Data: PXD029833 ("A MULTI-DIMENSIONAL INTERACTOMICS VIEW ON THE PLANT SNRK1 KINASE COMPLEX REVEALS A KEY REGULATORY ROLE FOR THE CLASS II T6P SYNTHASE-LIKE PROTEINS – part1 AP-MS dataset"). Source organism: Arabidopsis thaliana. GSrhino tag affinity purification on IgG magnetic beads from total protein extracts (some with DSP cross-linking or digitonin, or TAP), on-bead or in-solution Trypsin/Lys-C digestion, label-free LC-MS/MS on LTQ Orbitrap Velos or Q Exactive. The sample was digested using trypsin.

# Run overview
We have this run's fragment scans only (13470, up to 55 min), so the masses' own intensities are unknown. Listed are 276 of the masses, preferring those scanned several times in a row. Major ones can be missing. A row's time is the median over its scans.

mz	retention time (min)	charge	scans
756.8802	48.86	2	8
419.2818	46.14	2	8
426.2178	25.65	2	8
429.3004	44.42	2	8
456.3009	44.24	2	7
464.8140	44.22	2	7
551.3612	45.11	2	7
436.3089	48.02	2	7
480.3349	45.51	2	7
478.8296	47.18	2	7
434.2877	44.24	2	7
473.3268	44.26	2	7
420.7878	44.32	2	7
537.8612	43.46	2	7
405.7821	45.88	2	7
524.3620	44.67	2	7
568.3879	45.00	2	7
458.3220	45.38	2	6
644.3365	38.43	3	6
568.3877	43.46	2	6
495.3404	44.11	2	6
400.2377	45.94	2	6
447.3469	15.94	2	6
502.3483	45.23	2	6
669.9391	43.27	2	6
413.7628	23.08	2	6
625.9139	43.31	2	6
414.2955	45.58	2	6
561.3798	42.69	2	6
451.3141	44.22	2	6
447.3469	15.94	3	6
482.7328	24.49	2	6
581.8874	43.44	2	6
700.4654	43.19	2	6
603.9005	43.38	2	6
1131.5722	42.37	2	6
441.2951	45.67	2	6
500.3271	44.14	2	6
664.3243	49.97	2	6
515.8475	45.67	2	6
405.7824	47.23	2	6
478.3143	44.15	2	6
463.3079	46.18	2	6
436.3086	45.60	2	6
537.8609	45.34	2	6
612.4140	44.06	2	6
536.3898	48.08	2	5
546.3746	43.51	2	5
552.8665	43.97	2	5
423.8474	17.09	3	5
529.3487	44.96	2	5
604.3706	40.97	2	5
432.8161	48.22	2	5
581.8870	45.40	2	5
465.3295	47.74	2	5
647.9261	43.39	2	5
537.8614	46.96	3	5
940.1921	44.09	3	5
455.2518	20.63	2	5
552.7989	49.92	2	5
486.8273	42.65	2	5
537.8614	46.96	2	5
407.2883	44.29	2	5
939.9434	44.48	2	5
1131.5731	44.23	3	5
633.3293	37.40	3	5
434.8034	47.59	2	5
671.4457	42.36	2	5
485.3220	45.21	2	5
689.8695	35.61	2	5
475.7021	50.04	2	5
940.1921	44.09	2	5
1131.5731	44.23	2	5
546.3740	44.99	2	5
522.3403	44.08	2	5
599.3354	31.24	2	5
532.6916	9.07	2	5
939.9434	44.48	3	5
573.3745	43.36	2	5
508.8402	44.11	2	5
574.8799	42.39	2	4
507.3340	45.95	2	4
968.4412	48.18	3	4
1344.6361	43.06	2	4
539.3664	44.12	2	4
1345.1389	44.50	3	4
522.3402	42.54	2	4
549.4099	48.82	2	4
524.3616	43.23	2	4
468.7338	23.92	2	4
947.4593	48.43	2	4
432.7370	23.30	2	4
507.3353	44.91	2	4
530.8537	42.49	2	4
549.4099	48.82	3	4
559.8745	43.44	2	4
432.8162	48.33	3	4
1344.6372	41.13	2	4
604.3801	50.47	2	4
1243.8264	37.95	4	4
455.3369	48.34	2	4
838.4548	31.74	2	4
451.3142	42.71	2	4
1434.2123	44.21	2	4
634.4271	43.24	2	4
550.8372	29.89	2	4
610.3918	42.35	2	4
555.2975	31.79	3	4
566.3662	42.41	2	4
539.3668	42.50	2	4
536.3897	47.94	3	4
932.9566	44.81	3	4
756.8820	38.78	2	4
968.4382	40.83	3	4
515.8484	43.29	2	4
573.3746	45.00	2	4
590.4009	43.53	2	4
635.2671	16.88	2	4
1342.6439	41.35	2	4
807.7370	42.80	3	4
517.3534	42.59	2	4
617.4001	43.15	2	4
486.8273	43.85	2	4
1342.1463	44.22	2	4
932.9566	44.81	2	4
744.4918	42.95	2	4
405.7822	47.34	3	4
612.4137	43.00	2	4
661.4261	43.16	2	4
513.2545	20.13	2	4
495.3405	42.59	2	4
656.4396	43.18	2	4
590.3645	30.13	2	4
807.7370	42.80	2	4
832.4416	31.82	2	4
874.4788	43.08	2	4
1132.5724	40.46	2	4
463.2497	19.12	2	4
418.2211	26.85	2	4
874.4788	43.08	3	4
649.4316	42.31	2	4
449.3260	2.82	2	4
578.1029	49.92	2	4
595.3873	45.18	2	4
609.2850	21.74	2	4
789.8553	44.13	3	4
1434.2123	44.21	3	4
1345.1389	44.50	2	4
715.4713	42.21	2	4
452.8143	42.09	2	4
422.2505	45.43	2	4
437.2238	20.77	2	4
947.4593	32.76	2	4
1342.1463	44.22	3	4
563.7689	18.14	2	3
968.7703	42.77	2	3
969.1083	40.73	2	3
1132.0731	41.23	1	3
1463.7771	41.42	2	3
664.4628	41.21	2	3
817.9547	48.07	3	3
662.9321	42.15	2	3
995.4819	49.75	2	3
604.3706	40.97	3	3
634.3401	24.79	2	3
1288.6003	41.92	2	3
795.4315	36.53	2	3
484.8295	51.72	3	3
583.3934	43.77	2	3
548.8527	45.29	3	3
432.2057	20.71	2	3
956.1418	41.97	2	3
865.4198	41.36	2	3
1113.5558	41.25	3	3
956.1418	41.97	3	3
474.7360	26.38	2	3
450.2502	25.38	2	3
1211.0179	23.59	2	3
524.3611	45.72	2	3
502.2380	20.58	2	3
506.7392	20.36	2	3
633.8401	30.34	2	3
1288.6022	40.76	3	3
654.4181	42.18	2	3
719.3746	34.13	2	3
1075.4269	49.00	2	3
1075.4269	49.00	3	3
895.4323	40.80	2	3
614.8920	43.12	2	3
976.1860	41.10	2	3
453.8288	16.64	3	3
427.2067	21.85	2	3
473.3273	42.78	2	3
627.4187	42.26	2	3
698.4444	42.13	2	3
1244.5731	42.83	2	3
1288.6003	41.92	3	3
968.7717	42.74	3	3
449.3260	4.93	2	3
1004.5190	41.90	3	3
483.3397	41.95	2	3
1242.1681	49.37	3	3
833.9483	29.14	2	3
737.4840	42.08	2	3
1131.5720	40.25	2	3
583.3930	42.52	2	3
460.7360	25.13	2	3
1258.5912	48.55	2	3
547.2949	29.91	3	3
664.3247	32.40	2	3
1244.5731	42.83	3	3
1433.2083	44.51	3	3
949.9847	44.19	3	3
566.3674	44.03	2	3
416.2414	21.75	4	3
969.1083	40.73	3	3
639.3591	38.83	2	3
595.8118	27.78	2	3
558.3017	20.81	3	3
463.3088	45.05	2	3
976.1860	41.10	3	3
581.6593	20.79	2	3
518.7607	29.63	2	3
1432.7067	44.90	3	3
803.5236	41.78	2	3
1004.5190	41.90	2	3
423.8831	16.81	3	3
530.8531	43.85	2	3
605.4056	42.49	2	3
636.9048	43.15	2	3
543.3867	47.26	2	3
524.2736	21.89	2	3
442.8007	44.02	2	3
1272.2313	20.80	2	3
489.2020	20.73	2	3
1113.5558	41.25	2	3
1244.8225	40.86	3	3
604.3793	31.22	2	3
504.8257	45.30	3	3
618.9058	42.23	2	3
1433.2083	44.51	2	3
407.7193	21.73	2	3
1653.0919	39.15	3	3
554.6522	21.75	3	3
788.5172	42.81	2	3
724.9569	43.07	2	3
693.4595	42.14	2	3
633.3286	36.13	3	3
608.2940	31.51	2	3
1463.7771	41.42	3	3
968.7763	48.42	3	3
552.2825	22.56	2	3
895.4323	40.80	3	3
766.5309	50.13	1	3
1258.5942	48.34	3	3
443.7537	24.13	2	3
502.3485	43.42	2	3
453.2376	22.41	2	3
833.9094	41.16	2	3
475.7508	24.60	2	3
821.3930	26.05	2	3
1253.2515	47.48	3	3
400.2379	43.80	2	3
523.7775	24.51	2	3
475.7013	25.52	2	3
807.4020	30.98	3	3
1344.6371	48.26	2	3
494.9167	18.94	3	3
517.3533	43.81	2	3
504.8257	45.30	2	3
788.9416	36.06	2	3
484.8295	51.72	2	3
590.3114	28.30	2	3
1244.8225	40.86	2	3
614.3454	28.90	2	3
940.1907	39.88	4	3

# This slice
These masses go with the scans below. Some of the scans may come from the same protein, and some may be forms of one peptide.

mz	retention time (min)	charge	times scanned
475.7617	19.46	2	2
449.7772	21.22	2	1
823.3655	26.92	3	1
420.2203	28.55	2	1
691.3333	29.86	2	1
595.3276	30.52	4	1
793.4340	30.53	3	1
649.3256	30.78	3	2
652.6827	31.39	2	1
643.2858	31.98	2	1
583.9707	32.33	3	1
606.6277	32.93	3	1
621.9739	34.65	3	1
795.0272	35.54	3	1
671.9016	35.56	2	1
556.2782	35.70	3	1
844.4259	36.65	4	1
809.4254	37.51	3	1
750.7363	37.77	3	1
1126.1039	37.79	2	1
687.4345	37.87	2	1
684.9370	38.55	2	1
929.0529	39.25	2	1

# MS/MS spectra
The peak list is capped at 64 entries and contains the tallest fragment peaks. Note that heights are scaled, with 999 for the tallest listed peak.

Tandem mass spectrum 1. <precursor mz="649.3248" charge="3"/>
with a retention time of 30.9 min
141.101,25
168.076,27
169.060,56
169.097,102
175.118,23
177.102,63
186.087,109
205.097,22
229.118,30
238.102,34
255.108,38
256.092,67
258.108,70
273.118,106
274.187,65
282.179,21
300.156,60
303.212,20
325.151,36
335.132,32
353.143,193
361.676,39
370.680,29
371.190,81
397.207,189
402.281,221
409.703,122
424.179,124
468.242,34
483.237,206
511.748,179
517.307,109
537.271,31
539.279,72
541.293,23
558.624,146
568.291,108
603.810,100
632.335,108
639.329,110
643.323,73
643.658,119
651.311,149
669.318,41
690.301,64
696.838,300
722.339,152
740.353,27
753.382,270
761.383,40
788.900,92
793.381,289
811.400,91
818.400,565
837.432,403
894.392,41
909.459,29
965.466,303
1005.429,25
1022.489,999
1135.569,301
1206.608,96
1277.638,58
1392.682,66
Interpretation: QGSPALDAALGFGEDDVRK (confidence 99%)
Annotated peaks:
141.101,25 = PA-28 internal
168.076,27 = b2-18
169.060,56 = b2-17
169.097,102 = PA internal
175.118,23 = ?
177.102,63 = GF-28 internal
186.087,109 = b2
205.097,22 = GF internal
229.118,30 = LD internal
238.102,34 = ?
255.108,38 = b3-18
256.092,67 = b3-17
258.108,70 = DAA internal
273.118,106 = b3
274.187,65 = ?
282.179,21 = PAL internal
300.156,60 = ALD internal
303.212,20 = y2
325.151,36 = ?
335.132,32 = ?
353.143,193 = b4-17
361.676,39 = ?
370.680,29 = ?
371.190,81 = ALDA internal
397.207,189 = PALD internal
402.281,221 = y3
409.703,122 = y7^2+
424.179,124 = b5-17
468.242,34 = PALDA internal
483.237,206 = y8^2+
511.748,179 = y9^2+
517.307,109 = y4
537.271,31 = b6-17
539.279,72 = PALDAA internal
541.293,23 = ?
558.624,146 = y16^3+
568.291,108 = y10^2+
603.810,100 = y11^2+
632.335,108 = y5
639.329,110 = y12^2+
643.323,73 = prec-18^3+
643.658,119 = prec-18^3+ 13C
651.311,149 = b7-18
669.318,41 = b7
690.301,64 = ?
696.838,300 = y13^2+
722.339,152 = b8-18
740.353,27 = b8
753.382,270 = y14^2+
761.383,40 = y6
788.900,92 = y15^2+
793.381,289 = b9-18
811.400,91 = b9
818.400,565 = y7
837.432,403 = y16^2+
894.392,41 = ?
909.459,29 = y18^2+
965.466,303 = y8
1005.429,25 = ?
1022.489,999 = y9
1135.569,301 = y10
1206.608,96 = y11
1277.638,58 = y12
1392.682,66 = y13

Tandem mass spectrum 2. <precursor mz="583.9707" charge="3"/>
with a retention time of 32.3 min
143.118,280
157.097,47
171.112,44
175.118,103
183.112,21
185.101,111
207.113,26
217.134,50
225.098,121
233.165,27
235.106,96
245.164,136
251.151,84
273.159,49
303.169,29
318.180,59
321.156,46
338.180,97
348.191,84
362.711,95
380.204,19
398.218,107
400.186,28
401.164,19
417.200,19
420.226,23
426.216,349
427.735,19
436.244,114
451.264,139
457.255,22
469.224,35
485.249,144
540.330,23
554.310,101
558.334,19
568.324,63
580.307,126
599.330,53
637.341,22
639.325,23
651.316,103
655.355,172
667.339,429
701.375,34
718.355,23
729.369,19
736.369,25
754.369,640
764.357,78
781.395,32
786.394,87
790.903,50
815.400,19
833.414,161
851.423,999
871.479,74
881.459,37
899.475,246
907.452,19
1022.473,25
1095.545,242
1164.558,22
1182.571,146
Interpretation: GIFLHSPFPSSEIYR (confidence 99%)
Annotated peaks:
143.118,280 = a2
157.097,47 = ?
171.112,44 = b2
175.118,103 = y1
183.112,21 = ?
185.101,111 = ?
207.113,26 = ?
217.134,50 = ?
225.098,121 = HS internal
233.165,27 = ?
235.106,96 = ?
245.164,136 = ?
251.151,84 = LH internal
273.159,49 = ?
303.169,29 = ?
318.180,59 = b3
321.156,46 = y2-17
338.180,97 = y2
348.191,84 = ?
362.711,95 = ?
380.204,19 = ?
398.218,107 = FLH internal
400.186,28 = ?
401.164,19 = PSSE internal
417.200,19 = SSEI internal
420.226,23 = ?
426.216,349 = y7^2+
427.735,19 = ?
436.244,114 = ?
451.264,139 = y3
457.255,22 = ?
469.224,35 = ?
485.249,144 = FLHS internal
540.330,23 = a5
554.310,101 = ?
558.334,19 = ?
568.324,63 = b5
580.307,126 = y4
599.330,53 = ?
637.341,22 = b6-18
639.325,23 = ?
651.316,103 = y11-18^2+
655.355,172 = b6
667.339,429 = y5
701.375,34 = ?
718.355,23 = ?
729.369,19 = ?
736.369,25 = ?
754.369,640 = y6
764.357,78 = ?
781.395,32 = y13-18^2+
786.394,87 = ?
790.903,50 = ?
815.400,19 = ?
833.414,161 = y7-18
851.423,999 = y7
871.479,74 = a8
881.459,37 = b8-18
899.475,246 = b8
907.452,19 = ?
1022.473,25 = ?
1095.545,242 = y9
1164.558,22 = y10-18
1182.571,146 = y10

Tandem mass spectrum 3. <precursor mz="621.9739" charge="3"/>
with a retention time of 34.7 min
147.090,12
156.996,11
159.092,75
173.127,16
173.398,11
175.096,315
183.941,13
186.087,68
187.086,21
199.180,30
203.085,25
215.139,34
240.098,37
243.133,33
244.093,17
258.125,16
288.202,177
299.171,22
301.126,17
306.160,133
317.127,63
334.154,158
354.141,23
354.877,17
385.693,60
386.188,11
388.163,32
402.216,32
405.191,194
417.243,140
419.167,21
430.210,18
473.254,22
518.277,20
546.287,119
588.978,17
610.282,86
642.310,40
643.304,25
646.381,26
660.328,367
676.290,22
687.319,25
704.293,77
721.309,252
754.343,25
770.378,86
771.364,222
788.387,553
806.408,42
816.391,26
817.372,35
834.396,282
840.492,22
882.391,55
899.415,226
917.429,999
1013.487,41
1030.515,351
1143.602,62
Interpretation: FWAMGQLLEQNEELR (confidence 99%)
Annotated peaks:
147.090,12 = ?
156.996,11 = ?
159.092,75 = imm(W)
173.127,16 = ?
173.398,11 = ?
175.096,315 = ?
183.941,13 = ?
186.087,68 = GQ internal
187.086,21 = ?
199.180,30 = ?
203.085,25 = AM internal
215.139,34 = LE-28 internal
240.098,37 = ?
243.133,33 = LE internal
244.093,17 = NE internal
258.125,16 = WA internal
288.202,177 = y2
299.171,22 = GQL internal
301.126,17 = ?
306.160,133 = a2
317.127,63 = MGQ internal
334.154,158 = b2
354.141,23 = ?
354.877,17 = ?
385.693,60 = y6-18^2+
386.188,11 = y6-17^2+
388.163,32 = AMGQ internal
402.216,32 = ?
405.191,194 = b3
417.243,140 = y3
419.167,21 = ?
430.210,18 = MGQL internal
473.254,22 = ?
518.277,20 = ?
546.287,119 = y4
588.978,17 = ?
610.282,86 = ?
642.310,40 = ?
643.304,25 = y5-17
646.381,26 = ?
660.328,367 = y5
676.290,22 = ?
687.319,25 = ?
704.293,77 = ?
721.309,252 = b6
754.343,25 = ?
770.378,86 = y6-18
771.364,222 = y6-17
788.387,553 = y6
806.408,42 = ?
816.391,26 = b7-18
817.372,35 = b7-17
834.396,282 = b7
840.492,22 = ?
882.391,55 = ?
899.415,226 = y7-18
917.429,999 = y7
1013.487,41 = y8-17
1030.515,351 = y8
1143.602,62 = y9

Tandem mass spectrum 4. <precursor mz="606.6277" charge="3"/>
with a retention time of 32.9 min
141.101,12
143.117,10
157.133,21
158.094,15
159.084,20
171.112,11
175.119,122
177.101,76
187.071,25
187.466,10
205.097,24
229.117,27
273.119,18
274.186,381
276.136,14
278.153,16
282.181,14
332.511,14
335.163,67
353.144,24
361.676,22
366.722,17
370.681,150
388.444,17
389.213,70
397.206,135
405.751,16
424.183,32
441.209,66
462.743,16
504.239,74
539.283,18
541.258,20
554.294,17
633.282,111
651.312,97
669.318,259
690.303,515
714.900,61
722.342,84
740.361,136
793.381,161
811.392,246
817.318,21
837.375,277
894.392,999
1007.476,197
Compared with scan 1, this peptide measures about 128.09 Da lighter. Shared peaks include that scan's b3, b7, b8 and b9. Moved by the same mass: scan 1's y2 to 175.119 (y1 here), y3 to 274.186 (y2 here), y4 to 389.213 (y3 here), y5 to 504.239 (y4 here), y6 to 633.282 (y5 here).
Interpretation: QGSPALDAALGFGEDDVR (confidence 99%)
Annotated peaks:
141.101,12 = ?
143.117,10 = LG-28 internal
157.133,21 = ?
158.094,15 = a2
159.084,20 = ?
171.112,11 = LG internal
175.119,122 = y1
177.101,76 = GF-28 internal
187.071,25 = DA internal
187.466,10 = ?
205.097,24 = GF internal
229.117,27 = LD internal
273.119,18 = b3
274.186,381 = y2
276.136,14 = ?
278.153,16 = ?
282.181,14 = PAL internal
332.511,14 = ?
335.163,67 = ?
353.144,24 = b4-17
361.676,22 = ?
366.722,17 = ?
370.681,150 = ?
388.444,17 = ?
389.213,70 = y3
397.206,135 = PALD internal
405.751,16 = ?
424.183,32 = b5-17
441.209,66 = b5
462.743,16 = ?
504.239,74 = y4
539.283,18 = PALDAA internal
541.258,20 = ?
554.294,17 = b6
633.282,111 = y5
651.312,97 = b7-18
669.318,259 = b7
690.303,515 = y6
714.900,61 = ?
722.342,84 = b8-18
740.361,136 = b8
793.381,161 = b9-18
811.392,246 = b9
817.318,21 = ?
837.375,277 = y7
894.392,999 = y8
1007.476,197 = y9

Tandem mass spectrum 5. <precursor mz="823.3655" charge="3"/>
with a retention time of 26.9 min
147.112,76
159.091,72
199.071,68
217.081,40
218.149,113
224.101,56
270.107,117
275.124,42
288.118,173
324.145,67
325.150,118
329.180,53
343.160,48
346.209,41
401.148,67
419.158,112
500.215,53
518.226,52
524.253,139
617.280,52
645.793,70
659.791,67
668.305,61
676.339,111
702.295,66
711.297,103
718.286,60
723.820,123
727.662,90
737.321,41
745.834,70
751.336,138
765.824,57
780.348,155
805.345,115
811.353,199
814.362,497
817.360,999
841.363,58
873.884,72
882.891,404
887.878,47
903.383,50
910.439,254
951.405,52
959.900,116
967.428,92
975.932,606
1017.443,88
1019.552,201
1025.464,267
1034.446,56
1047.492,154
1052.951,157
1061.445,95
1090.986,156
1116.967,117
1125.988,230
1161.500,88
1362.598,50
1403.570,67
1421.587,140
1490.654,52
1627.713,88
Interpretation: ESAMVWHHQEADHSFGSWQAK (confidence 99%)
Annotated peaks:
147.112,76 = y1
159.091,72 = imm(W)
199.071,68 = b2-18
217.081,40 = b2
218.149,113 = y2
224.101,56 = ?
270.107,117 = b3-18
275.124,42 = HH internal
288.118,173 = b3
324.145,67 = WH internal
325.150,118 = ?
329.180,53 = y3-17
343.160,48 = ?
346.209,41 = y3
401.148,67 = b4-18
419.158,112 = b4
500.215,53 = b5-18
518.226,52 = b5
524.253,139 = y9^2+
617.280,52 = y11^2+
645.793,70 = ?
659.791,67 = ?
668.305,61 = ?
676.339,111 = y6
702.295,66 = b12-18^2+
711.297,103 = b12^2+
718.286,60 = ?
723.820,123 = ?
727.662,90 = y18^3+
737.321,41 = y13-17^2+
745.834,70 = y13^2+
751.336,138 = y19^3+
765.824,57 = ?
780.348,155 = y20^3+
805.345,115 = ?
811.353,199 = ?
814.362,497 = y14^2+
817.360,999 = prec-18^3+
841.363,58 = b7
873.884,72 = y15-18^2+
882.891,404 = y15^2+
887.878,47 = b15-18^2+
903.383,50 = ?
910.439,254 = y8
951.405,52 = ?
959.900,116 = b17-18^2+
967.428,92 = ?
975.932,606 = y16^2+
1017.443,88 = ?
1019.552,201 = ?
1025.464,267 = y17^2+
1034.446,56 = ?
1047.492,154 = y9
1052.951,157 = ?
1061.445,95 = ?
1090.986,156 = y18^2+
1116.967,117 = b19-18^2+
1125.988,230 = ?
1161.500,88 = ?
1362.598,50 = y12
1403.570,67 = b12-18
1421.587,140 = b12
1490.654,52 = y13
1627.713,88 = y14

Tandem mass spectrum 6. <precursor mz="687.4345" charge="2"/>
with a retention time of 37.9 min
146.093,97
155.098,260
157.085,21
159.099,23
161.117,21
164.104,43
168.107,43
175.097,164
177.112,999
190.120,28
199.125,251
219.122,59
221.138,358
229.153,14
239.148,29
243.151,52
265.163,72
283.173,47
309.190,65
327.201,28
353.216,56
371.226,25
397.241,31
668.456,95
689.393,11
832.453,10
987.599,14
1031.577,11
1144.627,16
Interpretation: no reliable match

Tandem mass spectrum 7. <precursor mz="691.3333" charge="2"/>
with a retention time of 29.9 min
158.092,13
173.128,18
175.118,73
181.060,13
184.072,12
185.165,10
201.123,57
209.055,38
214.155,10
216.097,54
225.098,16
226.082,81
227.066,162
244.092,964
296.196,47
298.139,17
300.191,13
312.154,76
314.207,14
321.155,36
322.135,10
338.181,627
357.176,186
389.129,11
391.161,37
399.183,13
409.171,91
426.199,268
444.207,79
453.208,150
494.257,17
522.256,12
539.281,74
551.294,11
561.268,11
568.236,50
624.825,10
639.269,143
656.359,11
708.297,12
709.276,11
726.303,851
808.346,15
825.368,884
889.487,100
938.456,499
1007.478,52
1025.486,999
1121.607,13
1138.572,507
Interpretation: DQLSLVSADDYR (confidence 99%)
Annotated peaks:
158.092,13 = y1-17
173.128,18 = LS-28 internal
175.118,73 = y1
181.060,13 = ?
184.072,12 = ?
185.165,10 = ?
201.123,57 = LS internal
209.055,38 = ?
214.155,10 = ?
216.097,54 = a2
225.098,16 = ?
226.082,81 = b2-18
227.066,162 = b2-17
244.092,964 = b2
296.196,47 = LSL-18 internal
298.139,17 = ?
300.191,13 = SLV internal
312.154,76 = ?
314.207,14 = LSL internal
321.155,36 = y2-17
322.135,10 = ?
338.181,627 = y2
357.176,186 = b3
389.129,11 = SADD internal
391.161,37 = ?
399.183,13 = ?
409.171,91 = ?
426.199,268 = b4-18
444.207,79 = b4
453.208,150 = y3
494.257,17 = ?
522.256,12 = ?
539.281,74 = b5-18
551.294,11 = ?
561.268,11 = ?
568.236,50 = y4
624.825,10 = ?
639.269,143 = y5
656.359,11 = b6
708.297,12 = y6-18
709.276,11 = y6-17
726.303,851 = y6
808.346,15 = y7-17
825.368,884 = y7
889.487,100 = ?
938.456,499 = y8
1007.478,52 = y9-18
1025.486,999 = y9
1121.607,13 = ?
1138.572,507 = y10

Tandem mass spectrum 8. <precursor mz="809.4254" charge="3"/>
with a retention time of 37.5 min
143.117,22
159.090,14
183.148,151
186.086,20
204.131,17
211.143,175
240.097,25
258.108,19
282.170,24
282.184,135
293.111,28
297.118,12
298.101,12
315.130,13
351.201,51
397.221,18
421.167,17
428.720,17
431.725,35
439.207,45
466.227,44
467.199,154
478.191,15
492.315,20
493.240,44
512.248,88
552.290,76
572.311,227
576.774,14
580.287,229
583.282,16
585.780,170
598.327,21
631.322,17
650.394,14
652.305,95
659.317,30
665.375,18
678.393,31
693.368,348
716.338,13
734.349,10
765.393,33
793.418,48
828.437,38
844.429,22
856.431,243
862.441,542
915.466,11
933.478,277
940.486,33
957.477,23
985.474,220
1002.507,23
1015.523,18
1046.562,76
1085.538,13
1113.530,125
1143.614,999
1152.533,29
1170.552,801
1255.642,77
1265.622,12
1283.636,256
Interpretation: (pyro)-QAFHILYEQGIPLAPLWDFGK (confidence 99%)
Annotated peaks:
143.117,22 = ?
159.090,14 = imm(W)
183.148,151 = IP-28 internal
186.086,20 = QG internal
204.131,17 = y2
211.143,175 = IP internal
240.097,25 = EQ-18 internal
258.108,19 = EQ internal
282.170,24 = ?
282.184,135 = ?
293.111,28 = YE internal
297.118,12 = EQG-18 internal
298.101,12 = ?
315.130,13 = EQG internal
351.201,51 = y3
397.221,18 = PLW internal
421.167,17 = YEQ internal
428.720,17 = b7^2+
431.725,35 = y7^2+
439.207,45 = a4
466.227,44 = y4
467.199,154 = b4
478.191,15 = YEQG internal
492.315,20 = PLAPL internal
493.240,44 = b8^2+
512.248,88 = PLWD internal
552.290,76 = a5
572.311,227 = y10^2+
576.774,14 = b10-18^2+
580.287,229 = b5
583.282,16 = ?
585.780,170 = b10^2+
598.327,21 = ?
631.322,17 = ?
650.394,14 = ?
652.305,95 = y5
659.317,30 = PLWDF internal
665.375,18 = a6
678.393,31 = PLAPLW internal
693.368,348 = b6
716.338,13 = PLWDFG internal
734.349,10 = ?
765.393,33 = y6
793.418,48 = ?
828.437,38 = a7
844.429,22 = y7-18
856.431,243 = b7
862.441,542 = y7
915.466,11 = y8-18
933.478,277 = y8
940.486,33 = ?
957.477,23 = a8
985.474,220 = b8
1002.507,23 = ?
1015.523,18 = ?
1046.562,76 = y9
1085.538,13 = a9
1113.530,125 = b9
1143.614,999 = y10
1152.533,29 = b10-18
1170.552,801 = b10
1255.642,77 = a11
1265.622,12 = b11-18
1283.636,256 = b11

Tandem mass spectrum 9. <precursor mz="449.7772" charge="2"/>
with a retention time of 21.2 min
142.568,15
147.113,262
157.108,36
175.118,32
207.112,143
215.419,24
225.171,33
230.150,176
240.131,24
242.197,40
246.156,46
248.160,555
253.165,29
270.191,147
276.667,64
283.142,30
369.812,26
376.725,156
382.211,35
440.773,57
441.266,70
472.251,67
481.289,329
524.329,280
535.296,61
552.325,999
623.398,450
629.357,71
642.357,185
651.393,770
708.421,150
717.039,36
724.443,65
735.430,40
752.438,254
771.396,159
Interpretation: RIPNAVTK (confidence 98%)
Annotated peaks:
142.568,15 = ?
147.113,262 = y1
157.108,36 = ?
175.118,32 = ?
207.112,143 = ?
215.419,24 = ?
225.171,33 = ?
230.150,176 = y2-18
240.131,24 = ?
242.197,40 = a2
246.156,46 = ?
248.160,555 = y2
253.165,29 = b2-17
270.191,147 = b2
276.667,64 = b5^2+
283.142,30 = PNA internal
369.812,26 = ?
376.725,156 = b7^2+
382.211,35 = ?
440.773,57 = prec-18^2+
441.266,70 = prec-17^2+
472.251,67 = ?
481.289,329 = b4
524.329,280 = a5
535.296,61 = b5-17
552.325,999 = b5
623.398,450 = a6
629.357,71 = y6
642.357,185 = ?
651.393,770 = b6
708.421,150 = ?
717.039,36 = ?
724.443,65 = y7-18
735.430,40 = ?
752.438,254 = b7
771.396,159 = ?

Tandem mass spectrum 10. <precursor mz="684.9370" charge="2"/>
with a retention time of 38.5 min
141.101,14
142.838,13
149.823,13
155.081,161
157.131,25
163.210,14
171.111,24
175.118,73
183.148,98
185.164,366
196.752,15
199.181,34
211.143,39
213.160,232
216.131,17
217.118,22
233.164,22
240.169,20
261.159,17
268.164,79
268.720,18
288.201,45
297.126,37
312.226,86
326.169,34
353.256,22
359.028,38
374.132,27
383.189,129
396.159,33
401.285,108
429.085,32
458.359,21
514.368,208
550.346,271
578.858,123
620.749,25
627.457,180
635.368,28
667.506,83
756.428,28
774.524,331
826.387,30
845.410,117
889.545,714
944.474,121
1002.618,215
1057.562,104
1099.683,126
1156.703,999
Interpretation: VLGPLDFILILR (confidence 99%)
Annotated peaks:
141.101,14 = ?
142.838,13 = ?
149.823,13 = ?
155.081,161 = GP internal
157.131,25 = ?
163.210,14 = ?
171.111,24 = LG internal
175.118,73 = y1
183.148,98 = PL-28 internal
185.164,366 = a2
196.752,15 = ?
199.181,34 = ?
211.143,39 = PL internal
213.160,232 = b2
216.131,17 = ?
217.118,22 = ?
233.164,22 = FI-28 internal
240.169,20 = ?
261.159,17 = FI internal
268.164,79 = LGP internal
268.720,18 = ?
288.201,45 = y2
297.126,37 = ?
312.226,86 = ?
326.169,34 = PLD internal
353.256,22 = ?
359.028,38 = ?
374.132,27 = ?
383.189,129 = GPLD internal
396.159,33 = ?
401.285,108 = y3
429.085,32 = ?
458.359,21 = ?
514.368,208 = y4
550.346,271 = y9^2+
578.858,123 = y10^2+
620.749,25 = ?
627.457,180 = y5
635.368,28 = ?
667.506,83 = ?
756.428,28 = ?
774.524,331 = y6
826.387,30 = ?
845.410,117 = ?
889.545,714 = y7
944.474,121 = ?
1002.618,215 = y8
1057.562,104 = ?
1099.683,126 = y9
1156.703,999 = y10

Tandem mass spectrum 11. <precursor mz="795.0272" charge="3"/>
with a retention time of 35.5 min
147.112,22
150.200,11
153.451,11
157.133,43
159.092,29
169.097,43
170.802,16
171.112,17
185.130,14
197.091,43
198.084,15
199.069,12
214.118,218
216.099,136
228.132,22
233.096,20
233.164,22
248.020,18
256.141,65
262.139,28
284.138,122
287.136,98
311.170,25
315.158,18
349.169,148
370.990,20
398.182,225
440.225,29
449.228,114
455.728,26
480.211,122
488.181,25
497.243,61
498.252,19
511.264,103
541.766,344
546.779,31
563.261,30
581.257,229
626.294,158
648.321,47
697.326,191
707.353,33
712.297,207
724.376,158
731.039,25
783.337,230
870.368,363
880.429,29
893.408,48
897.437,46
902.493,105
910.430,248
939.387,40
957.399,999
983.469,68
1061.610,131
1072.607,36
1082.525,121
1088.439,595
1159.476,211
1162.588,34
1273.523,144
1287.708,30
Interpretation: VNPWNIDAVTNAMSSAMTMSDK (confidence 99%)
Annotated peaks:
147.112,22 = y1
150.200,11 = ?
153.451,11 = ?
157.133,43 = ?
159.092,29 = imm(W)
169.097,43 = ?
170.802,16 = ?
171.112,17 = AV internal
185.130,14 = ?
197.091,43 = b2-17
198.084,15 = ?
199.069,12 = ?
214.118,218 = b2
216.099,136 = TN internal
228.132,22 = NI internal
233.096,20 = MT internal
233.164,22 = ?
248.020,18 = ?
256.141,65 = PW-28 internal
262.139,28 = y2
284.138,122 = PW internal
287.136,98 = TNA internal
311.170,25 = b3
315.158,18 = ?
349.169,148 = y3
370.990,20 = ?
398.182,225 = NPW internal
440.225,29 = ?
449.228,114 = ?
455.728,26 = ?
480.211,122 = y4
488.181,25 = ?
497.243,61 = ?
498.252,19 = ?
511.264,103 = PWNI internal
541.766,344 = ?
546.779,31 = ?
563.261,30 = ?
581.257,229 = y5
626.294,158 = PWNID internal
648.321,47 = ?
697.326,191 = PWNIDA internal
707.353,33 = b6-17
712.297,207 = y6
724.376,158 = b6
731.039,25 = ?
783.337,230 = y7
870.368,363 = y8
880.429,29 = ?
893.408,48 = b8-17
897.437,46 = ?
902.493,105 = ?
910.430,248 = ?
939.387,40 = y9-18
957.399,999 = y9
983.469,68 = ?
1061.610,131 = ?
1072.607,36 = ?
1082.525,121 = ?
1088.439,595 = y10
1159.476,211 = y11
1162.588,34 = ?
1273.523,144 = y12
1287.708,30 = ?

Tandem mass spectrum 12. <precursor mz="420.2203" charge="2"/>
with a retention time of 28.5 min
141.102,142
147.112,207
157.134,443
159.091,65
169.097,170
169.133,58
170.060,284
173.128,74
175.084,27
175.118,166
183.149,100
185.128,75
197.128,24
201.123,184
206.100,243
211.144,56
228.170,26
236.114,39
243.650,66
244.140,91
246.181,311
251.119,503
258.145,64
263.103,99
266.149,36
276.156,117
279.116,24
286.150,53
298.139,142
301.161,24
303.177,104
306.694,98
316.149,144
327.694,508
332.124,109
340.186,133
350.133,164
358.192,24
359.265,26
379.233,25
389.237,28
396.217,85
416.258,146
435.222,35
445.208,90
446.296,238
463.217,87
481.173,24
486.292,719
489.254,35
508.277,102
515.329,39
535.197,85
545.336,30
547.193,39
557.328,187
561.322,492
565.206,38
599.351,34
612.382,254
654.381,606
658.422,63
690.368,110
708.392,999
Interpretation: MFDSIVK (confidence 99%)
Annotated peaks:
141.102,142 = ?
147.112,207 = y1
157.134,443 = ?
159.091,65 = ?
169.097,170 = ?
169.133,58 = ?
170.060,284 = ?
173.128,74 = ?
175.084,27 = ?
175.118,166 = ?
183.149,100 = ?
185.128,75 = ?
197.128,24 = ?
201.123,184 = ?
206.100,243 = ?
211.144,56 = ?
228.170,26 = y2-18
236.114,39 = ?
243.650,66 = ?
244.140,91 = ?
246.181,311 = y2
251.119,503 = a2
258.145,64 = ?
263.103,99 = ?
266.149,36 = ?
276.156,117 = ?
279.116,24 = b2
286.150,53 = ?
298.139,142 = DSI-18 internal
301.161,24 = ?
303.177,104 = ?
306.694,98 = ?
316.149,144 = DSI internal
327.694,508 = ?
332.124,109 = FDS-18 internal
340.186,133 = ?
350.133,164 = FDS internal
358.192,24 = ?
359.265,26 = y3
379.233,25 = ?
389.237,28 = ?
396.217,85 = ?
416.258,146 = ?
435.222,35 = ?
445.208,90 = ?
446.296,238 = y4
463.217,87 = FDSI internal
481.173,24 = b4
486.292,719 = ?
489.254,35 = ?
508.277,102 = ?
515.329,39 = ?
535.197,85 = ?
545.336,30 = ?
547.193,39 = ?
557.328,187 = ?
561.322,492 = y5
565.206,38 = ?
599.351,34 = ?
612.382,254 = ?
654.381,606 = ?
658.422,63 = ?
690.368,110 = ?
708.392,999 = y6

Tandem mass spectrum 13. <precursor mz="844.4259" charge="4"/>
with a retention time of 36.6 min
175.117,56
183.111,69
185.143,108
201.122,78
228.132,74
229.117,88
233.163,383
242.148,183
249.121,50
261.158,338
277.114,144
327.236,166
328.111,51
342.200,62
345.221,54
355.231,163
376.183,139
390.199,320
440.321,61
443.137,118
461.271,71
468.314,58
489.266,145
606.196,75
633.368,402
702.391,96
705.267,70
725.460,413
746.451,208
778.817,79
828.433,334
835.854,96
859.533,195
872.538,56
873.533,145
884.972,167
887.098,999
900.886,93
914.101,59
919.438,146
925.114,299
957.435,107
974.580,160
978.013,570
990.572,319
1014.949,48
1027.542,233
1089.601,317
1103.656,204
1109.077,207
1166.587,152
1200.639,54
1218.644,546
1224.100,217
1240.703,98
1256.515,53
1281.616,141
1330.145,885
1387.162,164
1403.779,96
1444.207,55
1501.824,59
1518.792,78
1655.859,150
Interpretation: IFEVLNPDDDYVWIHDYHLMILPTFLR (confidence 99%)
Annotated peaks:
175.117,56 = y1
183.111,69 = ?
185.143,108 = ?
201.122,78 = EV-28 internal
228.132,74 = LN internal
229.117,88 = EV internal
233.163,383 = a2
242.148,183 = ?
249.121,50 = TF internal
261.158,338 = b2
277.114,144 = FE internal
327.236,166 = ?
328.111,51 = PDD internal
342.200,62 = EVL internal
345.221,54 = ?
355.231,163 = ?
376.183,139 = FEV internal
390.199,320 = b3
440.321,61 = ?
443.137,118 = PDDD internal
461.271,71 = a4
468.314,58 = ?
489.266,145 = b4
606.196,75 = PDDDY internal
633.368,402 = y5
702.391,96 = y11^2+
705.267,70 = PDDDYV internal
725.460,413 = ?
746.451,208 = y6
778.817,79 = ?
828.433,334 = y13^2+
835.854,96 = ?
859.533,195 = y7
872.538,56 = ?
873.533,145 = ?
884.972,167 = y14^2+
887.098,999 = y21^3+
900.886,93 = ?
914.101,59 = ?
919.438,146 = ?
925.114,299 = y22^3+
957.435,107 = ?
974.580,160 = ?
978.013,570 = y15^2+
990.572,319 = y8
1014.949,48 = ?
1027.542,233 = y16^2+
1089.601,317 = ?
1103.656,204 = y9
1109.077,207 = y17^2+
1166.587,152 = y18^2+
1200.639,54 = ?
1218.644,546 = ?
1224.100,217 = y19^2+
1240.703,98 = y10
1256.515,53 = ?
1281.616,141 = y20^2+
1330.145,885 = y21^2+
1387.162,164 = y22^2+
1403.779,96 = y11
1444.207,55 = ?
1501.824,59 = ?
1518.792,78 = y12
1655.859,150 = y13

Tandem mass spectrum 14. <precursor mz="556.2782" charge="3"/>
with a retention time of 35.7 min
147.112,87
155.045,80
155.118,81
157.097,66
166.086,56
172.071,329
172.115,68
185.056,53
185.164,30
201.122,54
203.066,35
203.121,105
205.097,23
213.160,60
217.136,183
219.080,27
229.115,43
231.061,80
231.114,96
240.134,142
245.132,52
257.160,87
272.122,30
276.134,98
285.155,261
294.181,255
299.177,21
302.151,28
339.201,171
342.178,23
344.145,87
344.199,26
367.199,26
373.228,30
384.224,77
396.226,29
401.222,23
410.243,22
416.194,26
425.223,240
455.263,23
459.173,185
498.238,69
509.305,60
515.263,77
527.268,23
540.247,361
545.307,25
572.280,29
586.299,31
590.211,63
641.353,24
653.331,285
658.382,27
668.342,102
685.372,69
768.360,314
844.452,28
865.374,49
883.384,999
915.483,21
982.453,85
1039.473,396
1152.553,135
Interpretation: GNIVMLGVDDLDMFK (confidence 99%)
Annotated peaks:
147.112,87 = y1
155.045,80 = b2-17
155.118,81 = ?
157.097,66 = GV internal
166.086,56 = ?
172.071,329 = b2
172.115,68 = ?
185.056,53 = ?
185.164,30 = IV-28 internal
201.122,54 = DL-28 internal
203.066,35 = DD-28 internal
203.121,105 = VM-28 internal
205.097,23 = ?
213.160,60 = IV internal
217.136,183 = ML-28 internal
219.080,27 = ?
229.115,43 = DL internal
231.061,80 = DD internal
231.114,96 = VM internal
240.134,142 = ?
245.132,52 = ML internal
257.160,87 = a3
272.122,30 = GVD internal
276.134,98 = ?
285.155,261 = b3
294.181,255 = y2
299.177,21 = ?
302.151,28 = MLG internal
339.201,171 = ?
342.178,23 = ?
344.145,87 = DDL internal
344.199,26 = IVM internal
367.199,26 = b4-17
373.228,30 = ?
384.224,77 = b4
396.226,29 = ?
401.222,23 = VMLG internal
410.243,22 = ?
416.194,26 = ?
425.223,240 = y3
455.263,23 = ?
459.173,185 = DDLD internal
498.238,69 = b5-17
509.305,60 = ?
515.263,77 = b5
527.268,23 = ?
540.247,361 = y4
545.307,25 = ?
572.280,29 = ?
586.299,31 = ?
590.211,63 = ?
641.353,24 = ?
653.331,285 = y5
658.382,27 = ?
668.342,102 = b7-17
685.372,69 = b7
768.360,314 = y6
844.452,28 = ?
865.374,49 = y7-18
883.384,999 = y7
915.483,21 = ?
982.453,85 = y8
1039.473,396 = y9
1152.553,135 = y10

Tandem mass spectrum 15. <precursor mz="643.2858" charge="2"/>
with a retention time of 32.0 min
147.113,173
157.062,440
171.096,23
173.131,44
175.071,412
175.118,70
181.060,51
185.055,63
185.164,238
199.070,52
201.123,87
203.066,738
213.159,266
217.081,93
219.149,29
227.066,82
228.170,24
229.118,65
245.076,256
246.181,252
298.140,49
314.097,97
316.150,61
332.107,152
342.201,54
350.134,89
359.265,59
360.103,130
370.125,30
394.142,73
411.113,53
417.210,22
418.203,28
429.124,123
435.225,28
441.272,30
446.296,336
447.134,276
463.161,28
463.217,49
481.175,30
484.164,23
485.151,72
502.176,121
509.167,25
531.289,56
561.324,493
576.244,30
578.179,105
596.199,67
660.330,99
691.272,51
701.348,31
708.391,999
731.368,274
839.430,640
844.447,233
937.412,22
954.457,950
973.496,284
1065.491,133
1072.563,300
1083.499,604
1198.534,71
Against scan 12, this peptide measures about 446.13 Da heavier. The peaks in common include that scan's y1, y2, y3, y4, y5 and y6.
Interpretation: SDEDMFDSIVK (confidence 99%)
Annotated peaks:
147.113,173 = y1
157.062,440 = ?
171.096,23 = ?
173.131,44 = ?
175.071,412 = a2
175.118,70 = ?
181.060,51 = ?
185.055,63 = b2-18
185.164,238 = IV-28 internal
199.070,52 = ?
201.123,87 = SI internal
203.066,738 = b2
213.159,266 = IV internal
217.081,93 = DE-28 internal
219.149,29 = ?
227.066,82 = DE-18 internal
228.170,24 = y2-18
229.118,65 = ?
245.076,256 = DE internal
246.181,252 = y2
298.140,49 = DSI-18 internal
314.097,97 = b3-18
316.150,61 = DSI internal
332.107,152 = b3
342.201,54 = ?
350.134,89 = FDS internal
359.265,59 = y3
360.103,130 = DED internal
370.125,30 = ?
394.142,73 = DMF internal
411.113,53 = ?
417.210,22 = ?
418.203,28 = ?
429.124,123 = b4-18
435.225,28 = ?
441.272,30 = ?
446.296,336 = y4
447.134,276 = b4
463.161,28 = ?
463.217,49 = FDSI internal
481.175,30 = MFDS internal
484.164,23 = ?
485.151,72 = ?
502.176,121 = ?
509.167,25 = DMFD internal
531.289,56 = ?
561.324,493 = y5
576.244,30 = ?
578.179,105 = b5
596.199,67 = ?
660.330,99 = ?
691.272,51 = ?
701.348,31 = ?
708.391,999 = y6
731.368,274 = ?
839.430,640 = y7
844.447,233 = ?
937.412,22 = ?
954.457,950 = y8
973.496,284 = ?
1065.491,133 = y9-18
1072.563,300 = ?
1083.499,604 = y9
1198.534,71 = y10

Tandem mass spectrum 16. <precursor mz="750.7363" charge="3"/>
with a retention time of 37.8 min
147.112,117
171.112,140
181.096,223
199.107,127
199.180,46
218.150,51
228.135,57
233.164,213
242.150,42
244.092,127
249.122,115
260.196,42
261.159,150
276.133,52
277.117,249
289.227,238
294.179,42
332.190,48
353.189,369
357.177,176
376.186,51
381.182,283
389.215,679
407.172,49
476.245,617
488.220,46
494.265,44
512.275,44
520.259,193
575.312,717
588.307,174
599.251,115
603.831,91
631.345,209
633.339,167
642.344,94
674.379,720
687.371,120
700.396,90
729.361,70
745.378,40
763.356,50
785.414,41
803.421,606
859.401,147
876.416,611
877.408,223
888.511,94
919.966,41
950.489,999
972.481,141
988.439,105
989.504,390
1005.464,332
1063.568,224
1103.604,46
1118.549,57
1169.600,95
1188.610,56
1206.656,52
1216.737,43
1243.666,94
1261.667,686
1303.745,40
Interpretation: LFQMINELPTIFEVVSGNAK (confidence 99%)
Annotated peaks:
147.112,117 = y1
171.112,140 = PT-28 internal
181.096,223 = PT-18 internal
199.107,127 = PT internal
199.180,46 = ?
218.150,51 = y2
228.135,57 = IN internal
233.164,213 = a2
242.150,42 = ?
244.092,127 = NE internal
249.122,115 = FE-28 internal
260.196,42 = ?
261.159,150 = b2
276.133,52 = FQ internal
277.117,249 = FE internal
289.227,238 = ?
294.179,42 = ?
332.190,48 = y3
353.189,369 = ?
357.177,176 = INE internal
376.186,51 = FEV internal
381.182,283 = ?
389.215,679 = b3
407.172,49 = FQM internal
476.245,617 = y5
488.220,46 = ?
494.265,44 = ?
512.275,44 = ?
520.259,193 = b4
575.312,717 = y6
588.307,174 = ?
599.251,115 = ?
603.831,91 = ?
631.345,209 = y12^2+
633.339,167 = b5
642.344,94 = ?
674.379,720 = y7
687.371,120 = PTIFEV internal
700.396,90 = ?
729.361,70 = b6-18
745.378,40 = ?
763.356,50 = ?
785.414,41 = y8-18
803.421,606 = y8
859.401,147 = b7-17
876.416,611 = b7
877.408,223 = ?
888.511,94 = ?
919.966,41 = ?
950.489,999 = y9
972.481,141 = b8-17
988.439,105 = ?
989.504,390 = b8
1005.464,332 = ?
1063.568,224 = y10
1103.604,46 = ?
1118.549,57 = ?
1169.600,95 = b10-18
1188.610,56 = ?
1206.656,52 = ?
1216.737,43 = ?
1243.666,94 = y12-18
1261.667,686 = y12
1303.745,40 = ?

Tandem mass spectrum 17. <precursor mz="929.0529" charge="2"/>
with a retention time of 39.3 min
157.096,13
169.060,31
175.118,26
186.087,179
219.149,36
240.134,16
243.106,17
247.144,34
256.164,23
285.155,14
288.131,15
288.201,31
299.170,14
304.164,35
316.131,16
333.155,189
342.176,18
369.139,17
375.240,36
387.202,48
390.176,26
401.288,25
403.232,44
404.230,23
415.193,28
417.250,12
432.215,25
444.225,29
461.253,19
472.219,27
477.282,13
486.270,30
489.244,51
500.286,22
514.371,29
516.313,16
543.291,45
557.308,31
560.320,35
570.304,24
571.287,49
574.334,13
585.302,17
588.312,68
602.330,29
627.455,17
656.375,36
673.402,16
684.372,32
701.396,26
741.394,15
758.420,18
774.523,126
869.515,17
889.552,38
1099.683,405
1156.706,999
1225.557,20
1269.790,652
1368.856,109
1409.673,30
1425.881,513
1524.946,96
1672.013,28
Relative to scan 10, this peptide measures about 488.23 Da heavier. Shared peaks include that scan's y2, y3, y4, y5, y6, y7, y9 and y10. Moved by the same mass: that scan's b2 to 701.396 (b7 here).
Interpretation: GQFVGVLGPLDFILILR (confidence 99%)
Annotated peaks:
157.096,13 = VG internal
169.060,31 = b2-17
175.118,26 = y1
186.087,179 = b2
219.149,36 = FV-28 internal
240.134,16 = ?
243.106,17 = ?
247.144,34 = FV internal
256.164,23 = VGV internal
285.155,14 = ?
288.131,15 = ?
288.201,31 = y2
299.170,14 = ?
304.164,35 = FVG internal
316.131,16 = b3-17
333.155,189 = b3
342.176,18 = ?
369.139,17 = ?
375.240,36 = ?
387.202,48 = ?
390.176,26 = ?
401.288,25 = y3
403.232,44 = FVGV internal
404.230,23 = ?
415.193,28 = b4-17
417.250,12 = ?
432.215,25 = ?
444.225,29 = ?
461.253,19 = a5
472.219,27 = b5-17
477.282,13 = ?
486.270,30 = ?
489.244,51 = b5
500.286,22 = ?
514.371,29 = y4
516.313,16 = ?
543.291,45 = ?
557.308,31 = ?
560.320,35 = a6
570.304,24 = b6-18
571.287,49 = b6-17
574.334,13 = ?
585.302,17 = ?
588.312,68 = b6
602.330,29 = ?
627.455,17 = y5
656.375,36 = ?
673.402,16 = a7
684.372,32 = b7-17
701.396,26 = b7
741.394,15 = b8-17
758.420,18 = b8
774.523,126 = y6
869.515,17 = ?
889.552,38 = y7
1099.683,405 = y9
1156.706,999 = y10
1225.557,20 = ?
1269.790,652 = y11
1368.856,109 = y12
1409.673,30 = ?
1425.881,513 = y13
1524.946,96 = y14
1672.013,28 = y15

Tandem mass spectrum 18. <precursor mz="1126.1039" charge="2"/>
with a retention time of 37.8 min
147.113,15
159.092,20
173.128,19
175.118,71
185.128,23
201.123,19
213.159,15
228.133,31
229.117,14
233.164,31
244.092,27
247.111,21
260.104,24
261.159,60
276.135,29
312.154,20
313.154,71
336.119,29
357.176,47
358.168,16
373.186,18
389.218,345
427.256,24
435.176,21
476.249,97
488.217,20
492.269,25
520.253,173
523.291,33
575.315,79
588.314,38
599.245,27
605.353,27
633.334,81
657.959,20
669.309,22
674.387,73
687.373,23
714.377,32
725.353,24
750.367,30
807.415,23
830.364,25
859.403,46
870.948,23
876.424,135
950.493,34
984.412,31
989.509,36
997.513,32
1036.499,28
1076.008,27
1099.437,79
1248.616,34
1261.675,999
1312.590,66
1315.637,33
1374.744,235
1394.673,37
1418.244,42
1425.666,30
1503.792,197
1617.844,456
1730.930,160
Interpretation: LFQMINELPTIFEVVSGNAK selected as M+1 (confidence 90%)
Annotated peaks:
147.113,15 = y1
159.092,20 = ?
173.128,19 = ?
175.118,71 = ?
185.128,23 = ?
201.123,19 = y2-17
213.159,15 = ?
228.133,31 = IN internal
229.117,14 = EV internal
233.164,31 = a2
244.092,27 = NE internal
247.111,21 = ?
260.104,24 = QM internal
261.159,60 = b2
276.135,29 = FQ internal
312.154,20 = ?
313.154,71 = ?
336.119,29 = ?
357.176,47 = INE internal
358.168,16 = VSGN internal
373.186,18 = ?
389.218,345 = b3
427.256,24 = ?
435.176,21 = ?
476.249,97 = y5
488.217,20 = MINE internal
492.269,25 = ?
520.253,173 = b4
523.291,33 = y10-18^2+
575.315,79 = y6
588.314,38 = ?
599.245,27 = ?
605.353,27 = ?
633.334,81 = b5
657.959,20 = ?
669.309,22 = ?
674.387,73 = y7
687.373,23 = PTIFEV internal
714.377,32 = ?
725.353,24 = ?
750.367,30 = ?
807.415,23 = ?
830.364,25 = ?
859.403,46 = b7-17
870.948,23 = ?
876.424,135 = b7
950.493,34 = y9
984.412,31 = ?
989.509,36 = b8
997.513,32 = ?
1036.499,28 = ?
1076.008,27 = ?
1099.437,79 = ?
1248.616,34 = ?
1261.675,999 = y12
1312.590,66 = ?
1315.637,33 = ?
1374.744,235 = y13
1394.673,37 = ?
1418.244,42 = ?
1425.666,30 = ?
1503.792,197 = y14
1617.844,456 = y15
1730.930,160 = y16

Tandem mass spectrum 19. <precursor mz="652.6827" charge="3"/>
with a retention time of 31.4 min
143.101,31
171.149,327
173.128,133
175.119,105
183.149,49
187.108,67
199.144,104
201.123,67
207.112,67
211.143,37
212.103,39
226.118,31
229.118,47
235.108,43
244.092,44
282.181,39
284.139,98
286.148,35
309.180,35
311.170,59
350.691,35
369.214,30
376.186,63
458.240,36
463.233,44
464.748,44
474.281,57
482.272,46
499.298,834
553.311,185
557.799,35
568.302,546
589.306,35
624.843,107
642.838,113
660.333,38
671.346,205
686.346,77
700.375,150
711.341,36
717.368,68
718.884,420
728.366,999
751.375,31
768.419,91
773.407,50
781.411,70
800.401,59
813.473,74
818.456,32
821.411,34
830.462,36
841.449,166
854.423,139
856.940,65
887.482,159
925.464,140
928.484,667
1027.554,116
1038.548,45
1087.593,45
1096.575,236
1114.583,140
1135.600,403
Interpretation: KNPNVFLDVSIGGDPVQR selected as M+1 (confidence 99%)
Annotated peaks:
143.101,31 = ?
171.149,327 = ?
173.128,133 = SI-28 internal
175.119,105 = y1
183.149,49 = ?
187.108,67 = VS internal
199.144,104 = ?
201.123,67 = SI internal
207.112,67 = ?
211.143,37 = ?
212.103,39 = NP internal
226.118,31 = b2-17
229.118,47 = LD internal
235.108,43 = ?
244.092,44 = ?
282.181,39 = ?
284.139,98 = ?
286.148,35 = y2-17
309.180,35 = ?
311.170,59 = PNV internal
350.691,35 = b6^2+
369.214,30 = ?
376.186,63 = FLD internal
458.240,36 = PNVF internal
463.233,44 = ?
464.748,44 = b8^2+
474.281,57 = ?
482.272,46 = y4-17
499.298,834 = y4
553.311,185 = b5
557.799,35 = b10^2+
568.302,546 = ?
589.306,35 = ?
624.843,107 = ?
642.838,113 = ?
660.333,38 = ?
671.346,205 = y6
686.346,77 = PNVFLD internal
700.375,150 = b6
711.341,36 = y7-17
717.368,68 = ?
718.884,420 = ?
728.366,999 = y7
751.375,31 = ?
768.419,91 = ?
773.407,50 = ?
781.411,70 = ?
800.401,59 = ?
813.473,74 = ?
818.456,32 = ?
821.411,34 = ?
830.462,36 = ?
841.449,166 = y8
854.423,139 = ?
856.940,65 = y16^2+
887.482,159 = ?
925.464,140 = ?
928.484,667 = b8
1027.554,116 = b9
1038.548,45 = ?
1087.593,45 = ?
1096.575,236 = b10-18
1114.583,140 = b10
1135.600,403 = ?

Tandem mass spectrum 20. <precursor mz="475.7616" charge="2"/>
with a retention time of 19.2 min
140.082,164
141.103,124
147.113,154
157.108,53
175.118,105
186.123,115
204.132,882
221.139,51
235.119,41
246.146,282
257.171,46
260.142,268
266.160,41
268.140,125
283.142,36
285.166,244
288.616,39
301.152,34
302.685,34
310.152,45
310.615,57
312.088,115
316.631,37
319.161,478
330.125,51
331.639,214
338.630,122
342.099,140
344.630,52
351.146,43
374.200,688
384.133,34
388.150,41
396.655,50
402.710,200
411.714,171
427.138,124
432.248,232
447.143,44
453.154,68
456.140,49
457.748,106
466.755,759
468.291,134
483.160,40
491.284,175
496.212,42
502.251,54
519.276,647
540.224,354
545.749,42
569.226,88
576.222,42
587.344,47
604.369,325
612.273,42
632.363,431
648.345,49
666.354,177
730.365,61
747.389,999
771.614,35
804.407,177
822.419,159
Interpretation: RQPHLDGK (confidence 99%)
Annotated peaks:
140.082,164 = ?
141.103,124 = ?
147.113,154 = y1
157.108,53 = ?
175.118,105 = ?
186.123,115 = y2-18
204.132,882 = y2
221.139,51 = ?
235.119,41 = PH internal
246.146,282 = ?
257.171,46 = a2
260.142,268 = b4^2+
266.160,41 = ?
268.140,125 = b2-17
283.142,36 = ?
285.166,244 = b2
288.616,39 = ?
301.152,34 = y3-18
302.685,34 = ?
310.152,45 = ?
310.615,57 = ?
312.088,115 = ?
316.631,37 = ?
319.161,478 = y3
330.125,51 = ?
331.639,214 = ?
338.630,122 = ?
342.099,140 = ?
344.630,52 = ?
351.146,43 = ?
374.200,688 = b6^2+
384.133,34 = ?
388.150,41 = ?
396.655,50 = ?
402.710,200 = b7^2+
411.714,171 = ?
427.138,124 = ?
432.248,232 = y4
447.143,44 = ?
453.154,68 = ?
456.140,49 = ?
457.748,106 = ?
466.755,759 = prec-18^2+
468.291,134 = ?
483.160,40 = ?
491.284,175 = a4
496.212,42 = ?
502.251,54 = b4-17
519.276,647 = b4
540.224,354 = ?
545.749,42 = ?
569.226,88 = ?
576.222,42 = ?
587.344,47 = ?
604.369,325 = a5
612.273,42 = ?
632.363,431 = b5
648.345,49 = y6-18
666.354,177 = y6
730.365,61 = b6-17
747.389,999 = b6
771.614,35 = ?
804.407,177 = b7
822.419,159 = ?

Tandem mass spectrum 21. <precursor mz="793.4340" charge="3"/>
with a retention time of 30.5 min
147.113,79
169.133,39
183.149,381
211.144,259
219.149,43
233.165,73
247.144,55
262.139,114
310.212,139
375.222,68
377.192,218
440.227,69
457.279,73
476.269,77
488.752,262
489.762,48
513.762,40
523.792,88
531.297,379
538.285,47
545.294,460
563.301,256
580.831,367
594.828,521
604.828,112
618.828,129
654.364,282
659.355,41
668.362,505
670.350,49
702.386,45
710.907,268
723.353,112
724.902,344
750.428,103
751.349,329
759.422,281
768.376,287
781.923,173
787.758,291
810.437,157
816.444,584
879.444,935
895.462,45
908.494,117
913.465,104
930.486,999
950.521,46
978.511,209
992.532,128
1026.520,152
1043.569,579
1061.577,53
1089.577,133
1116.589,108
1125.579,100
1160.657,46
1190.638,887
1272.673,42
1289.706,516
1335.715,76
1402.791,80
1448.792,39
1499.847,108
Interpretation: YGRPGGYKPIVFINGPVSTLDK (confidence 99%)
Annotated peaks:
147.113,79 = y1
169.133,39 = ?
183.149,381 = PI-28 internal
211.144,259 = PI internal
219.149,43 = VF-28 internal
233.165,73 = ?
247.144,55 = VF internal
262.139,114 = y2
310.212,139 = PIV internal
375.222,68 = y3
377.192,218 = b3
440.227,69 = b8^2+
457.279,73 = PIVF internal
476.269,77 = y4
488.752,262 = b9^2+
489.762,48 = ?
513.762,40 = ?
523.792,88 = ?
531.297,379 = ?
538.285,47 = ?
545.294,460 = b10^2+
563.301,256 = y5
580.831,367 = ?
594.828,521 = b11^2+
604.828,112 = ?
618.828,129 = ?
654.364,282 = ?
659.355,41 = b12-18^2+
668.362,505 = b12^2+
670.350,49 = ?
702.386,45 = ?
710.907,268 = ?
723.353,112 = a7
724.902,344 = b13^2+
750.428,103 = y14^2+
751.349,329 = b7
759.422,281 = y7
768.376,287 = ?
781.923,173 = b14^2+
787.758,291 = prec-17^3+
810.437,157 = b15^2+
816.444,584 = y8
879.444,935 = b8
895.462,45 = ?
908.494,117 = b17^2+
913.465,104 = y9-17
930.486,999 = y9
950.521,46 = ?
978.511,209 = ?
992.532,128 = ?
1026.520,152 = ?
1043.569,579 = y10
1061.577,53 = ?
1089.577,133 = b10
1116.589,108 = b21^2+
1125.579,100 = ?
1160.657,46 = ?
1190.638,887 = y11
1272.673,42 = y12-17
1289.706,516 = y12
1335.715,76 = b12
1402.791,80 = y13
1448.792,39 = b13
1499.847,108 = y14

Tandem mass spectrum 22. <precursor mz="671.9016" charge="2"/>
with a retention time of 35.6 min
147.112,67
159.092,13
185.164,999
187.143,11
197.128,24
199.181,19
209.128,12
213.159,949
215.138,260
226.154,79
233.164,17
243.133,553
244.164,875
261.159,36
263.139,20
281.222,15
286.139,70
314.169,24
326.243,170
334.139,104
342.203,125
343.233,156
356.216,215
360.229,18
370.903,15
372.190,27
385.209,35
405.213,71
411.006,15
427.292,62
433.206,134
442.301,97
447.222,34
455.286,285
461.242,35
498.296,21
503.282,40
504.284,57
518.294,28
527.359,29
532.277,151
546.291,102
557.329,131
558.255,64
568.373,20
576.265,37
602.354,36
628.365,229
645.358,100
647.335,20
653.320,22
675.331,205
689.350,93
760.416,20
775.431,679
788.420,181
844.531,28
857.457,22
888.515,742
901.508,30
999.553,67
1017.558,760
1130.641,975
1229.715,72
Interpretation: IVIELFADVVPK (confidence 99%)
Annotated peaks:
147.112,67 = y1
159.092,13 = ?
185.164,999 = a2
187.143,11 = ?
197.128,24 = VP internal
199.181,19 = ?
209.128,12 = ?
213.159,949 = b2
215.138,260 = IE-28 internal
226.154,79 = y2-18
233.164,17 = LF-28 internal
243.133,553 = IE internal
244.164,875 = y2
261.159,36 = LF internal
263.139,20 = ?
281.222,15 = ?
286.139,70 = ADV internal
314.169,24 = DVV internal
326.243,170 = b3
334.139,104 = FAD internal
342.203,125 = VIE internal
343.233,156 = y3
356.216,215 = IEL internal
360.229,18 = ?
370.903,15 = ?
372.190,27 = ?
385.209,35 = ADVV internal
405.213,71 = ?
411.006,15 = ?
427.292,62 = a4
433.206,134 = FADV internal
442.301,97 = y4
447.222,34 = LFAD internal
455.286,285 = b4
461.242,35 = ?
498.296,21 = ?
503.282,40 = IELF internal
504.284,57 = ?
518.294,28 = ?
527.359,29 = ?
532.277,151 = ?
546.291,102 = ?
557.329,131 = y5
558.255,64 = ?
568.373,20 = b5
576.265,37 = ?
602.354,36 = ?
628.365,229 = y6
645.358,100 = ?
647.335,20 = ?
653.320,22 = ?
675.331,205 = ?
689.350,93 = ?
760.416,20 = ?
775.431,679 = y7
788.420,181 = ?
844.531,28 = ?
857.457,22 = ?
888.515,742 = y8
901.508,30 = b8
999.553,67 = y9-18
1017.558,760 = y9
1130.641,975 = y10
1229.715,72 = y11

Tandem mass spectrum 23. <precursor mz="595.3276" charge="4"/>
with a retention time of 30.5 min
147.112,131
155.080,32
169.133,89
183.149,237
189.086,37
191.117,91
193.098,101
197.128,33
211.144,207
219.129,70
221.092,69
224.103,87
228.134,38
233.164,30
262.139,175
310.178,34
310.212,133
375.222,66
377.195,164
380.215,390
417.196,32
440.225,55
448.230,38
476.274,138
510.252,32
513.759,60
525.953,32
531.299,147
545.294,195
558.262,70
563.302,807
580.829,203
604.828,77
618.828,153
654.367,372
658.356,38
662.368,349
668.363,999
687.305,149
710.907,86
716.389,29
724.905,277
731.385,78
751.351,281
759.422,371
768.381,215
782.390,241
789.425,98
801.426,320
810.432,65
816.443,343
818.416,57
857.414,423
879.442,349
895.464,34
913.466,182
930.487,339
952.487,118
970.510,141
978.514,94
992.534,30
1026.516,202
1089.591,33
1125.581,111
Same neutral mass as scan 21, at another charge and at about the same time. The peaks in common include that scan's y1, y2, y3, y4, y5, y7, y8 and y9.
Interpretation: YGRPGGYKPIVFINGPVSTLDK (confidence 98%)
Annotated peaks:
147.112,131 = y1
155.080,32 = PG internal
169.133,89 = PV-28 internal
183.149,237 = PI-28 internal
189.086,37 = ST internal
191.117,91 = ?
193.098,101 = a2
197.128,33 = PV internal
211.144,207 = PI internal
219.129,70 = ?
221.092,69 = b2
224.103,87 = ?
228.134,38 = IN internal
233.164,30 = ?
262.139,175 = y2
310.178,34 = ?
310.212,133 = PIV internal
375.222,66 = y3
377.195,164 = b3
380.215,390 = y7^2+
417.196,32 = STLD internal
440.225,55 = b8^2+
448.230,38 = ?
476.274,138 = y4
510.252,32 = ?
513.759,60 = ?
525.953,32 = ?
531.299,147 = ?
545.294,195 = b10^2+
558.262,70 = ?
563.302,807 = y5
580.829,203 = ?
604.828,77 = ?
618.828,153 = ?
654.367,372 = ?
658.356,38 = ?
662.368,349 = y6
668.363,999 = b12^2+
687.305,149 = ?
710.907,86 = ?
716.389,29 = b13-17^2+
724.905,277 = b13^2+
731.385,78 = ?
751.351,281 = b7
759.422,371 = y7
768.381,215 = ?
782.390,241 = ?
789.425,98 = ?
801.426,320 = b15-18^2+
810.432,65 = b15^2+
816.443,343 = y8
818.416,57 = ?
857.414,423 = ?
879.442,349 = b8
895.464,34 = ?
913.466,182 = y9-17
930.487,339 = y9
952.487,118 = ?
970.510,141 = ?
978.514,94 = ?
992.534,30 = ?
1026.516,202 = ?
1089.591,33 = ?
1125.581,111 = ?

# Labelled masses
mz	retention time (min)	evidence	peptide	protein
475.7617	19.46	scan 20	RQPHLDGK	CYP63
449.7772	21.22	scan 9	RIPNAVTK	TPS11
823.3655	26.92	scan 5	ESAMVWHHQEADHSFGSWQAK	TPS11
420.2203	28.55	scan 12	MFDSIVK	TPS11
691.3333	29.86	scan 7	DQLSLVSADDYR	TPS11
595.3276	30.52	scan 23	YGRPGGYKPIVFINGPVSTLDK	a variant or close relative of TPS11
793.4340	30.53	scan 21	YGRPGGYKPIVFINGPVSTLDK	a variant or close relative of TPS11
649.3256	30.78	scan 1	QGSPALDAALGFGEDDVRK	TPS11
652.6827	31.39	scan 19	KNPNVFLDVSIGGDPVQR selected as M+1	CYP63
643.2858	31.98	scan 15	SDEDMFDSIVK	TPS11
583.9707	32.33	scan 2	GIFLHSPFPSSEIYR	TPS11
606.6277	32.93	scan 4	QGSPALDAALGFGEDDVR	TPS11
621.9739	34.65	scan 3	FWAMGQLLEQNEELR	TPS11
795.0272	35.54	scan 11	VNPWNIDAVTNAMSSAMTMSDK	TPS11
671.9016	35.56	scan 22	IVIELFADVVPK	CYP63
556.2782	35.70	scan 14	GNIVMLGVDDLDMFK	TPS11
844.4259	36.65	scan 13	IFEVLNPDDDYVWIHDYHLMILPTFLR	TPS11
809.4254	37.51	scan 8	(pyro)-QAFHILYEQGIPLAPLWDFGK	SNF4
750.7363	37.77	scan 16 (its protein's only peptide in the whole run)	LFQMINELPTIFEVVSGNAK	AL6 (rests on one peptide)
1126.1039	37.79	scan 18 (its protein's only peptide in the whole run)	LFQMINELPTIFEVVSGNAK selected as M+1	AL6 (rests on one peptide)
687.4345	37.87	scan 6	not assigned	-
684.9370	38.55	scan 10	VLGPLDFILILR	SNF4
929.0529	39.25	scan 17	GQFVGVLGPLDFILILR	SNF4

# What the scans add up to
- Scans 1, 2, 3, 4, 5, 7, 9, 11, 12, 13, 14, 15, 21 and 23: 13 peptides of Probable alpha,alpha-trehalose-phosphate synthase [UDP-forming] 11 (TPS11, Q9ZV48) or of its close relatives.
- Scans 8, 10 and 17: 3 peptides of Sucrose nonfermenting 4-like protein (SNF4, Q944A6). These scans cover residues 183-220 of its 487 residues.
- Scans 19, 20 and 22: 3 peptides of Peptidyl-prolyl cis-trans isomerase CYP63 (CYP63, Q9LY75). These scans cover residues 5-34 and 129-136 of its 570 residues.